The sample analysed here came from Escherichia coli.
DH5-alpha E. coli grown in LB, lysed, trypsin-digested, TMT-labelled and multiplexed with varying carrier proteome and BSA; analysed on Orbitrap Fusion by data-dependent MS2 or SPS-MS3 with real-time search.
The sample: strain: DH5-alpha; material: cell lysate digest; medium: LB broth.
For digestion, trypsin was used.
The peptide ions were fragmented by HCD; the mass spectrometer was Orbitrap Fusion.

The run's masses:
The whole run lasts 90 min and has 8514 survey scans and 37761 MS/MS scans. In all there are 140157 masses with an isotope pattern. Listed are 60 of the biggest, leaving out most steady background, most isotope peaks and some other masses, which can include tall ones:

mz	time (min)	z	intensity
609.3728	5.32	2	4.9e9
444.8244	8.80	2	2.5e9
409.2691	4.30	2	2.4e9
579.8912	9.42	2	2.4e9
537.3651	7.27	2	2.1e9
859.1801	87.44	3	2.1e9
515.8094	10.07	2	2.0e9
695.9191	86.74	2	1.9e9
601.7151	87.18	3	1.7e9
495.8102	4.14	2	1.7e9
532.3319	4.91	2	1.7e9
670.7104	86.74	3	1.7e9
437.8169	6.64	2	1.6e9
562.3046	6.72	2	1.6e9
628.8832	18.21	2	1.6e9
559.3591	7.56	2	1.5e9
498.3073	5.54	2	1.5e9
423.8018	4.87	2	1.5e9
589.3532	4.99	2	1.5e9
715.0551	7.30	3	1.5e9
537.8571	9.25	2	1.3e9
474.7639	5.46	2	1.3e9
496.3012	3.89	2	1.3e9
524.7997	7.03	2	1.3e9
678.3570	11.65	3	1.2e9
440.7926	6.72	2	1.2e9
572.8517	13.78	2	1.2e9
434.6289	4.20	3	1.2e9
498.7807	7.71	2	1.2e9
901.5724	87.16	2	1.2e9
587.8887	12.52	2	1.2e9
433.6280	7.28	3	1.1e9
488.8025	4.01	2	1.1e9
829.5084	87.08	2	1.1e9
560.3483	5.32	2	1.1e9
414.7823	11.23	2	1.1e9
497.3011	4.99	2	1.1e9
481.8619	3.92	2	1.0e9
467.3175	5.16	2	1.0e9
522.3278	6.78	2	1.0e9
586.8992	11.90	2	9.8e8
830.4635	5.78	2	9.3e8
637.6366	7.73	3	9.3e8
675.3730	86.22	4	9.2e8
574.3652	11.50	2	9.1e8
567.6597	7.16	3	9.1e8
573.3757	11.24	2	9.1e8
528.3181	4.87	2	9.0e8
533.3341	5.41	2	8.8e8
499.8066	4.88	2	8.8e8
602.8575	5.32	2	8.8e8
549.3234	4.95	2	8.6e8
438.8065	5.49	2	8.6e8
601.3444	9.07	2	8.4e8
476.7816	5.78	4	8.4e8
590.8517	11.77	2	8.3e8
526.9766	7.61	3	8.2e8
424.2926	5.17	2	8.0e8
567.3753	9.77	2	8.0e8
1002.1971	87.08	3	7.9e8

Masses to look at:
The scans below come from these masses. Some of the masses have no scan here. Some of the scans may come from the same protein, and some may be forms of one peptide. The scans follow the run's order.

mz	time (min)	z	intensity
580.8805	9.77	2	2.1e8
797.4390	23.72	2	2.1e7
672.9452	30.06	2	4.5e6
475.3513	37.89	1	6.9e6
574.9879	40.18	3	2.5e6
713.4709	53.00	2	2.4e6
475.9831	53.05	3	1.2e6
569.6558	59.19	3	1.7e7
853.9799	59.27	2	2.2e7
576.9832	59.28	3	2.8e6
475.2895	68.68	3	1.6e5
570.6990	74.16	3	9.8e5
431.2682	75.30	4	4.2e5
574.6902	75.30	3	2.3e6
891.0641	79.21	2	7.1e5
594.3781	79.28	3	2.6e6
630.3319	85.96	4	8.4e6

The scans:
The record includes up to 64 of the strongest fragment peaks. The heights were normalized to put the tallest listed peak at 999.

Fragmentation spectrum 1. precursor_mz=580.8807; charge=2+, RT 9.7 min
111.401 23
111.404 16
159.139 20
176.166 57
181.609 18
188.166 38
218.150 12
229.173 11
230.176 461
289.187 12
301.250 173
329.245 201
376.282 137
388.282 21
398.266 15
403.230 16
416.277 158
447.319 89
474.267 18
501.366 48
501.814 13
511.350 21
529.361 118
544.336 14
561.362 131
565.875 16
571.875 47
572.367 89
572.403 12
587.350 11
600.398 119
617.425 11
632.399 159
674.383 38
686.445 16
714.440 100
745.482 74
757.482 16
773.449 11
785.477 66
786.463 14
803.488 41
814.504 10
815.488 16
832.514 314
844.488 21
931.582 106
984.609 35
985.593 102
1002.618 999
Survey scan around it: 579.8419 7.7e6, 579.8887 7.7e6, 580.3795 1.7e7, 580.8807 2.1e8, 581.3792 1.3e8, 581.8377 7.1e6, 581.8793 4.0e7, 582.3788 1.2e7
Annotated peaks:
ion	m/z
a1	301.250
b1	329.245
y1	376.282
a2	388.282
b2-H2O	398.266
b2	416.277
y2	447.319
a3	501.366
b3-H2O	511.350
b3	529.361
y3-NH3	544.336
y3	561.362
prec-H2O++	571.875
prec-NH3++	572.367
a4	572.403
b4	600.398
y4	632.399
a5	686.445
b5	714.440
y5	745.482
a6	757.482
b6	785.477
y6-H2O	814.504
y6-NH3	815.488
y6	832.514
Rank 1: [TMT6plex]-VSLANAK[TMT6plex] (0.99)

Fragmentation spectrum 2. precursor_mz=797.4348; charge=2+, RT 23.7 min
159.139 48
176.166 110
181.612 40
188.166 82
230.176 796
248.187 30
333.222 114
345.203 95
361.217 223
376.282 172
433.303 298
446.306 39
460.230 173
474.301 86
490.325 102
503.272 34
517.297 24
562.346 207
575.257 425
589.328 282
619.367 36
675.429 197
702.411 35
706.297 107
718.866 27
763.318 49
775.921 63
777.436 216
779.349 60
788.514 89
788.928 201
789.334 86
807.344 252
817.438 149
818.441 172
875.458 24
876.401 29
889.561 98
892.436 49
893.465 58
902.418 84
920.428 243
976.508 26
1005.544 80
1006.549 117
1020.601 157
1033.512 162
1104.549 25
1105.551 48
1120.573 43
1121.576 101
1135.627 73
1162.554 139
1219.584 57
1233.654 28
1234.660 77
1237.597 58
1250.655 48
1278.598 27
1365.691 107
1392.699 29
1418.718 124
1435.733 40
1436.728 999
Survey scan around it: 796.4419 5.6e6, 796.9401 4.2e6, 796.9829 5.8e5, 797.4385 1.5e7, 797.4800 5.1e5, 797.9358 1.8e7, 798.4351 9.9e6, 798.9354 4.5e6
Annotated peaks:
ion	m/z
a1	333.222
b1	361.217
y1	376.282
a2	446.306
b2	474.301
y2	490.325
y7++	503.272
b3	589.328
y3	619.367
b4	702.411
y5	777.436
prec-NH3++	788.928
b5	817.438
y7	1005.544
b8	1104.549
y8	1120.573
y9	1233.654
Rank 1: [TMT6plex]-MIDLDGTENK[TMT6plex] (0.99)

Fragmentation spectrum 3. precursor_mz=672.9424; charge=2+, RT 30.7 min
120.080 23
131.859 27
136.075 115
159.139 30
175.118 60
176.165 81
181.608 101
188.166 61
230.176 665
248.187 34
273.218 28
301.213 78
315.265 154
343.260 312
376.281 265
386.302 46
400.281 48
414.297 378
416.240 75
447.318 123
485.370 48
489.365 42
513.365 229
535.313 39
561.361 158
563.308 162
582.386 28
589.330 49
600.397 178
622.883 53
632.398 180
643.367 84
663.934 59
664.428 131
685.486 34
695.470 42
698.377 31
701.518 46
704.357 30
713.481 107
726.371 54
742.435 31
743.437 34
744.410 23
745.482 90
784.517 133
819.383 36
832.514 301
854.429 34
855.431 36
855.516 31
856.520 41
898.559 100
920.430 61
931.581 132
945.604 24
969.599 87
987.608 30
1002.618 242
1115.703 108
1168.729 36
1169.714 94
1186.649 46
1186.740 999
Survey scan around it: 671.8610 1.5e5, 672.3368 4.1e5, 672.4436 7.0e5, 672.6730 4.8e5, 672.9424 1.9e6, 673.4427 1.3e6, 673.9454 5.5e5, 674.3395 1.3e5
Against scan 1, the neutral mass is about 184.12 Da heavier. Shared peaks include that scan's y1, y2, y3, y4, y5 and y6. Moved by the same mass: scan 1's b1 to 513.365 (b3 here), b2 to 600.397 (b4 here), b3 to 713.481 (b5 here), b4 to 784.517 (b6 here), b5 to 898.559 (b7 here).
Annotated peaks:
ion	m/z
a1	315.265
b1	343.260
y1	376.281
a2	386.302
b2	414.297
y2	447.318
a3	485.370
b3	513.365
y3	561.361
b4-H2O	582.386
b4	600.397
y4	632.398
prec-H2O++	663.934
prec-NH3++	664.428
a5	685.486
b5-H2O	695.470
b5	713.481
y5	745.482
b6	784.517
y6	832.514
b7	898.559
y7	931.581
b8	969.599
y8	1002.618
Rank 1: [TMT6plex]-LAVSLANAK[TMT6plex] (0.99)

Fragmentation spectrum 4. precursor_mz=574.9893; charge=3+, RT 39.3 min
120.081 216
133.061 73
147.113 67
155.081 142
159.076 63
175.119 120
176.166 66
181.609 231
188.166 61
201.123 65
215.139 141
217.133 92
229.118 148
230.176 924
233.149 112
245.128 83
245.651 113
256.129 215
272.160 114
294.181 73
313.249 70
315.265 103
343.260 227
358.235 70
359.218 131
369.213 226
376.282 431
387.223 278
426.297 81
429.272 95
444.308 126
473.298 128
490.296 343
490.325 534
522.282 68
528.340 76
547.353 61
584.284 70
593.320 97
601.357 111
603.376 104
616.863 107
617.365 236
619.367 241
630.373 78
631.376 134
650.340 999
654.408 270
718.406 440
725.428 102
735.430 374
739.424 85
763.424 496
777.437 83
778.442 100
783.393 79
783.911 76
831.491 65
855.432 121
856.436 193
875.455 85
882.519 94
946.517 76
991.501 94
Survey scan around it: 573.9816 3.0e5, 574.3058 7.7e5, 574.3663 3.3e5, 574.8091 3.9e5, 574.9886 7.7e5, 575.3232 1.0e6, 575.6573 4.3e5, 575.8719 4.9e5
Against scan 2, this peptide measures about 129.09 Da heavier. Shared peaks include scan 2's y1, y2, y3 and y5. Moved by the same mass: scan 2's b1 to 490.296 (b2 here), b3 to 718.406 (b4 here), b4 to 831.491 (b5 here), b5 to 946.517 (b6 here).
Annotated peaks:
ion	m/z
a1	315.265
b1	343.260
y1	376.282
b2-CH4SO	426.297
y2-NH3	473.298
b2	490.296
y2	490.325
y3-H2O	601.357
b3	603.376
y3	619.367
b4-CH4SO	654.408
b4	718.406
y5	777.437
b5	831.491
y6-NH3	875.455
b6-CH4SO	882.519
b6	946.517
Rank 1: [TMT6plex]-IM[Oxidation]IDLDGTENK[TMT6plex] (0.99)

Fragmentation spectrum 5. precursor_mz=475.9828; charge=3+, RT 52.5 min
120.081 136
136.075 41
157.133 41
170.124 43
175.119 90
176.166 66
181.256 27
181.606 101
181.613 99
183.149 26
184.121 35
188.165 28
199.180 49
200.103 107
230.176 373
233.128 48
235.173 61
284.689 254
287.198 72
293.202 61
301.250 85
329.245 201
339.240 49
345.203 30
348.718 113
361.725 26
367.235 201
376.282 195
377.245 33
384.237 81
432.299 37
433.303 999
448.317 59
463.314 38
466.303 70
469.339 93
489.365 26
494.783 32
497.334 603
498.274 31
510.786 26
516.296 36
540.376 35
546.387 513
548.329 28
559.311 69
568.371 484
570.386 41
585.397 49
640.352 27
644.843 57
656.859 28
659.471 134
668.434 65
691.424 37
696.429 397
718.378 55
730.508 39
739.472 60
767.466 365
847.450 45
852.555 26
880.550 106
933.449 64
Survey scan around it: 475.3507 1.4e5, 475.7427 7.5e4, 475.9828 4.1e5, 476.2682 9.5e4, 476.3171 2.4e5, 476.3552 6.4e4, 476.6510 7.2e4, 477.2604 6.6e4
Annotated peaks:
ion	m/z
int(AQ)	200.103
b1	287.198
y1	376.282
y2	433.303
a3	469.339
b3	497.334
a4	540.376
y3	546.387
b4	568.371
y4	659.471
a5	668.434
b5	696.429
y5	730.508
a6	739.472
b6	767.466
a7	852.555
b7	880.550
Rank 1: [TMT6plex]-GPIAQALIGK[TMT6plex] (0.99)

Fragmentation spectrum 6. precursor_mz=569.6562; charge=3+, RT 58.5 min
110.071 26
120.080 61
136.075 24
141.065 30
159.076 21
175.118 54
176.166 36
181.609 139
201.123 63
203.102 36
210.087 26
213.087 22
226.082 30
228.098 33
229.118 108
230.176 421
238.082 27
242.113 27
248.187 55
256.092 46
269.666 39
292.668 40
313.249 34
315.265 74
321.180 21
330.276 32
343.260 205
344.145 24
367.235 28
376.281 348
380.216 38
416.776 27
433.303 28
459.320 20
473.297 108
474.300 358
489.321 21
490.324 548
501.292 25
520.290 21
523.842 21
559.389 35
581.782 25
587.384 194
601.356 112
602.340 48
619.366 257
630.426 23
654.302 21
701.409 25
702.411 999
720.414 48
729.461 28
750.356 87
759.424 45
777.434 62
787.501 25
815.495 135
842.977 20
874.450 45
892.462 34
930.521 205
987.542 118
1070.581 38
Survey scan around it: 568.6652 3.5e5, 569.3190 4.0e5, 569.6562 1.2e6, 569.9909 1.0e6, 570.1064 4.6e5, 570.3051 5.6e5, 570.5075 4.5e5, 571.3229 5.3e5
Compared with scan 4, the neutral mass is about 16.00 Da lighter. The peaks in common include that scan's b1, y1, y2, y3 and y5. Moved by the same mass: that scan's b2 to 474.300, b3 to 587.384, b4 to 702.411, b5 to 815.495, b6 to 930.521.
Annotated peaks:
ion	m/z
int(GT-H2O)	141.065
int(GT)	159.076
int(ID-CO)	201.123
int(ID)	229.118
a1	315.265
b1	343.260
int(DLD)	344.145
y1	376.281
y5-H2O++	380.216
y2-NH3	473.297
b2	474.300
y2	490.324
a3	559.389
b3	587.384
y3-H2O	601.356
y3-NH3	602.340
y3	619.366
b4	702.411
y4	720.414
y5-H2O	759.424
y5	777.434
a5	787.501
b5	815.495
y6-H2O	874.450
y6	892.462
b6	930.521
b7	987.542
b8-H2O	1070.581
Rank 1: [TMT6plex]-IMIDLDGTENK[TMT6plex] (0.99)

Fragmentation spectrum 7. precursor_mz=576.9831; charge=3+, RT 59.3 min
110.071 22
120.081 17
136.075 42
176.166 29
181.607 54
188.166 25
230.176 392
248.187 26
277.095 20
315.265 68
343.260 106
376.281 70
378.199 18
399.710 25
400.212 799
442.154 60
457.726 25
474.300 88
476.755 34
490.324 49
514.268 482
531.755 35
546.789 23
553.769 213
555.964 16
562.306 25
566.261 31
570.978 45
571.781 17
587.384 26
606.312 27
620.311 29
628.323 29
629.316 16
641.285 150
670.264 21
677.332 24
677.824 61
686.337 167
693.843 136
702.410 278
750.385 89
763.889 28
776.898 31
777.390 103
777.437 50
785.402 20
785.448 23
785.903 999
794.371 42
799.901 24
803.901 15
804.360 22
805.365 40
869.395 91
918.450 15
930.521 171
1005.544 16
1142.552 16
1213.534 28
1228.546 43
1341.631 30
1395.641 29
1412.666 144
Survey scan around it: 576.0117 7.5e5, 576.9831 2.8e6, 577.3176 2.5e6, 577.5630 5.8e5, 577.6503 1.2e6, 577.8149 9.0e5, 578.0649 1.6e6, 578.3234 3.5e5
Compared with scan 6, the neutral mass is about 21.98 Da heavier. The peaks in common include that scan's b1, b2, b3, b4, y1, y2 and y5.
Annotated peaks:
ion	m/z
a1	315.265
b1	343.260
y1	376.281
y6++	457.726
b2	474.300
y2	490.324
y7++	514.268
prec-H2O+++	570.978
y8++	571.781
b3	587.384
y9++	628.323
y10++	693.843
b4	702.410
y5	777.437
y8	1142.552
Rank 1: [TMT6plex]-IMIDLDGTENK[TMT6plex] and a sodium ion in place of a proton (+21.982 Da), position not fixed by the fragments (0.90)

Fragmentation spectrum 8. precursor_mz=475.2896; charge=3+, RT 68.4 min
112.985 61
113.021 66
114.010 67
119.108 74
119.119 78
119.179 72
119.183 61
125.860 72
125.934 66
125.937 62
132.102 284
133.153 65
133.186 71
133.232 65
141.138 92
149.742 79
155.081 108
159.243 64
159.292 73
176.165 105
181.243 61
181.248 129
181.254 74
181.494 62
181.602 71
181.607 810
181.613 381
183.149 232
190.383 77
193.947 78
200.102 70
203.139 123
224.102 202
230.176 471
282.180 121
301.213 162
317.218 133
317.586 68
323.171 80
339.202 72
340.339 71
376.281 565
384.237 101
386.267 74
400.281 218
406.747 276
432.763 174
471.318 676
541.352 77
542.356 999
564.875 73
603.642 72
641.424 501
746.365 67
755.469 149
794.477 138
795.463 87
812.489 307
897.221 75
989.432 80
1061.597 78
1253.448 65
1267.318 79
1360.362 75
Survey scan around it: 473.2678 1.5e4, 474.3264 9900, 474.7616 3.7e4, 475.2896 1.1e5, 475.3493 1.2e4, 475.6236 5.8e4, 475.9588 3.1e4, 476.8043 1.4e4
Annotated peaks:
ion	m/z
y1	132.102
y2	203.139
b1	301.213
b2	400.281
b3	471.318
b4	542.356
b5	641.424
b6	755.469
b7-H2O	794.477
b7-NH3	795.463
b7	812.489
Rank 1: [TMT6plex]-AVAAVNGPIAQAL (0.99)

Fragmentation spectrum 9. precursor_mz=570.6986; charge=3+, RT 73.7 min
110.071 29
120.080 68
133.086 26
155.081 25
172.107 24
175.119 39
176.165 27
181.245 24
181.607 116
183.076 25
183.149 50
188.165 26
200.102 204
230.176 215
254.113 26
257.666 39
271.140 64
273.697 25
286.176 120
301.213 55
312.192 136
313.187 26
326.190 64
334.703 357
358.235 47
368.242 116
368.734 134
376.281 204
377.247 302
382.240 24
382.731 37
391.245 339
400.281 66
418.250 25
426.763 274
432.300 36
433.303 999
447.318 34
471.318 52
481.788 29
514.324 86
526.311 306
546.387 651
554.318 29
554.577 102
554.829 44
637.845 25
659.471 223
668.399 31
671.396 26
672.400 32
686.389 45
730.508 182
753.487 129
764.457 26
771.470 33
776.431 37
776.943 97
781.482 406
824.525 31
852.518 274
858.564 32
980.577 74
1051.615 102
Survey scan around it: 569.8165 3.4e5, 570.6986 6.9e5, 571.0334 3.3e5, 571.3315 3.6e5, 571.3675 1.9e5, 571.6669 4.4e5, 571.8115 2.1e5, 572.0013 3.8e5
Compared with scan 5, this peptide measures about 284.15 Da heavier. Recurring here: scan 5's y1, y2, y3, y4 and y5. Moved by the same mass: that scan's b3 to 781.482 (b6 here), b4 to 852.518 (b7 here), b5 to 980.577 (b8 here), b6 to 1051.615 (b9 here).
Annotated peaks:
ion	m/z
int(GP)	155.081
y3++	273.697
b1	301.213
y1	376.281
b2	400.281
y2	433.303
b3	514.324
y3	546.387
b4-NH3	554.318
y4	659.471
b5	668.399
y5	730.508
a6	753.487
b6-NH3	764.457
b6	781.482
a7	824.525
b7	852.518
y6	858.564
b8	980.577
b9	1051.615
Rank 1: [TMT6plex]-AVNGPIAQALIGK[TMT6plex] (0.99)

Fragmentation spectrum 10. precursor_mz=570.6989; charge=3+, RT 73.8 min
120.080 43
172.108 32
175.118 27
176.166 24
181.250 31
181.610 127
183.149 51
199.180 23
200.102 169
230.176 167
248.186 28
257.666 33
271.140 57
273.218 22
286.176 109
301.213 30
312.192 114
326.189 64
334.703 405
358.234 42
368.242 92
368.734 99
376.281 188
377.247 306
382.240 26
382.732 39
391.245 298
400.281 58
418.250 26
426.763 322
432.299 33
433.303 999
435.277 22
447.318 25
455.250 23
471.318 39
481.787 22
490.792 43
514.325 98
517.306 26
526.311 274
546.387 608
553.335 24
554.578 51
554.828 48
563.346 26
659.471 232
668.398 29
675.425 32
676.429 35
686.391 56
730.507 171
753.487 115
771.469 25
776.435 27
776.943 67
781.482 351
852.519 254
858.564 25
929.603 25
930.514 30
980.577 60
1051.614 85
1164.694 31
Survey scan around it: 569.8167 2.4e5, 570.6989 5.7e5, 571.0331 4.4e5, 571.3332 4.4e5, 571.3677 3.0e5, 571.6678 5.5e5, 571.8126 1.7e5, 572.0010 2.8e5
The same precursor as scan 9 and at about the same time. Recurring here: scan 9's b8, b9, y1, y2, y3, y4, y5 and y6.
Annotated peaks:
ion	m/z
int(AQ-CO)	172.108
int(AQ)	200.102
int(VNG)	271.140
a1	273.218
b1	301.213
y1	376.281
b2	400.281
y2	433.303
b3	514.325
y3	546.387
b4-H2O	553.335
y4	659.471
b5	668.398
y5	730.507
a6	753.487
b6	781.482
b7	852.519
y6	858.564
y7	929.603
b8	980.577
b9	1051.614
b10	1164.694
Rank 1: [TMT6plex]-AVNGPIAQALIGK[TMT6plex] (0.99)

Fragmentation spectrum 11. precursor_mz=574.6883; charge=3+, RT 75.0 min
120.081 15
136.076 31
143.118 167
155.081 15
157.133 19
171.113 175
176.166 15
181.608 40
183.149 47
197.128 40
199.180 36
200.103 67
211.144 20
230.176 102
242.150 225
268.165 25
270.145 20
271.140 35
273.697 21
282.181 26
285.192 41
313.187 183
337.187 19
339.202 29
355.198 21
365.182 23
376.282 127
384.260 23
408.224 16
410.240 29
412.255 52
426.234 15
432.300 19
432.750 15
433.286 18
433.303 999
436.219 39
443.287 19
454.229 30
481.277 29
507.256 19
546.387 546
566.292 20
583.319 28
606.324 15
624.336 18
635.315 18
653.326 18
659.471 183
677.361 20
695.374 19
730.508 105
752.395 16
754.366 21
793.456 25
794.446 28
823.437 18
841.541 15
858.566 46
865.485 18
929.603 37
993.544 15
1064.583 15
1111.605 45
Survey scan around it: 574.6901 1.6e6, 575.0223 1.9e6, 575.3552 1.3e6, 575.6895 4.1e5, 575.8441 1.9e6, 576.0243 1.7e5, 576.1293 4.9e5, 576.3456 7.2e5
Against scan 10, this peptide measures about 11.97 Da heavier. The peaks in common include that scan's y1, y2, y3, y4, y5, y6 and y7. Shifted by that mass: scan 10's b1 to 313.187 (b4 here), b2 to 412.255 (b5 here), b6 to 793.456 (b9 here).
Annotated peaks:
ion	m/z
a2	143.118
int(GP)	155.081
b2	171.113
int(PI-CO)	183.149
int(AQ)	200.103
int(PI)	211.144
b3	242.150
int(GPI)	268.165
int(VNG)	271.140
y3++	273.697
int(PIA)	282.181
a4	285.192
b4	313.187
int(GPIA)	339.202
y1	376.282
a5	384.260
int(PIAQ)	410.240
b5	412.255
y2	433.303
int(PIAQA)	481.277
y3	546.387
b7-NH3	566.292
b7	583.319
y4	659.471
y5	730.508
b9	793.456
y6-NH3	841.541
y6	858.566
y7	929.603
Rank 1: AVAAVNGPIAQALIGK[TMT6plex] (0.99)

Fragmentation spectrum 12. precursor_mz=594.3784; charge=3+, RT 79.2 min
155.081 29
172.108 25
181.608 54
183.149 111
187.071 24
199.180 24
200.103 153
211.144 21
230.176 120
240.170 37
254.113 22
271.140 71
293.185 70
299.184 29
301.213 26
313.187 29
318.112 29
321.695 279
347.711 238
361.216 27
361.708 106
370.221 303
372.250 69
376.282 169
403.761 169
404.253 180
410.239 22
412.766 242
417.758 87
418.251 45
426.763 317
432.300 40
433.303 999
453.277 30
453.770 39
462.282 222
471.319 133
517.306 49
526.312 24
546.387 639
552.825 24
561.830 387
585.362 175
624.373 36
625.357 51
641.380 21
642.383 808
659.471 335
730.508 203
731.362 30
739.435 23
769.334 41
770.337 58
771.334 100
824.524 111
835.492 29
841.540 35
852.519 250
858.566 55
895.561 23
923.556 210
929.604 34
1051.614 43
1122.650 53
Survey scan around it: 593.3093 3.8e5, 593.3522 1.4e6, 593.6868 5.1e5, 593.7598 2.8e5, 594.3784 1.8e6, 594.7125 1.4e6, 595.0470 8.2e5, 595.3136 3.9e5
Compared with scan 11, this peptide measures about 59.07 Da heavier. Shared peaks include that scan's y1, y2, y3, y4, y5, y6 and y7. Moved by the same mass: that scan's b3 to 301.213 (b1 here), b4 to 372.250 (b2 here), b5 to 471.319 (b3 here), b7 to 642.383 (b5 here), b9 to 852.519 (b7 here).
Annotated peaks:
ion	m/z
int(GP)	155.081
int(AQ-CO)	172.108
int(PI-CO)	183.149
int(AQ)	200.103
int(PI)	211.144
int(VNG)	271.140
b1	301.213
b2	372.250
y1	376.282
y2	433.303
b3	471.319
y3	546.387
b4	585.362
b5-H2O	624.373
b5-NH3	625.357
b5	642.383
y4	659.471
y5	730.508
b6	739.435
a7	824.524
b7-NH3	835.492
y6-NH3	841.540
b7	852.519
y6	858.566
a8	895.561
b8	923.556
y7	929.604
b9	1051.614
b10	1122.650
Rank 1: [TMT6plex]-AAVNGPIAQALIGK[TMT6plex] (0.99)

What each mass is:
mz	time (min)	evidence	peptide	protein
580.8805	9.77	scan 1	[TMT6plex]-VSLANAK[TMT6plex]	eno
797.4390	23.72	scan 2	[TMT6plex]-MIDLDGTENK[TMT6plex]	eno
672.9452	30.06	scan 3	[TMT6plex]-LAVSLANAK[TMT6plex]	eno
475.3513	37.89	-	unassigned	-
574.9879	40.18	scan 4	[TMT6plex]-IM[Oxidation]IDLDGTENK[TMT6plex]	eno
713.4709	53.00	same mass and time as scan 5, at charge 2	[TMT6plex]-GPIAQALIGK[TMT6plex]	eno
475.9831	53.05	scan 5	[TMT6plex]-GPIAQALIGK[TMT6plex]	eno
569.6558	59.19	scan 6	[TMT6plex]-IMIDLDGTENK[TMT6plex]	eno
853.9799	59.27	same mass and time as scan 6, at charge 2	[TMT6plex]-IMIDLDGTENK[TMT6plex]	eno
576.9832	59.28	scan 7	[TMT6plex]-IMIDLDGTENK[TMT6plex] with a sodium ion in place of a proton (+21.982 Da) (unlocalised)	eno
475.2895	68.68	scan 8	[TMT6plex]-AVAAVNGPIAQAL	eno
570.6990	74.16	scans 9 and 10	[TMT6plex]-AVNGPIAQALIGK[TMT6plex]	eno
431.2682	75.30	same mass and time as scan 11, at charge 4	AVAAVNGPIAQALIGK[TMT6plex]	eno
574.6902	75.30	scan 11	AVAAVNGPIAQALIGK[TMT6plex]	eno
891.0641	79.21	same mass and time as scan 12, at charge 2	[TMT6plex]-AAVNGPIAQALIGK[TMT6plex]	eno
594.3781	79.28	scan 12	[TMT6plex]-AAVNGPIAQALIGK[TMT6plex]	eno
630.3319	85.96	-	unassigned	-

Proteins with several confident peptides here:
- Scans 1, 2, 3, 4, 5, 6, 7, 8, 9, 10, 11 and 12: 9 peptides of Enolase (eno, P0A6Q1). These scans cover residues 67-82, 93-103 and 112-120 of its 432 residues.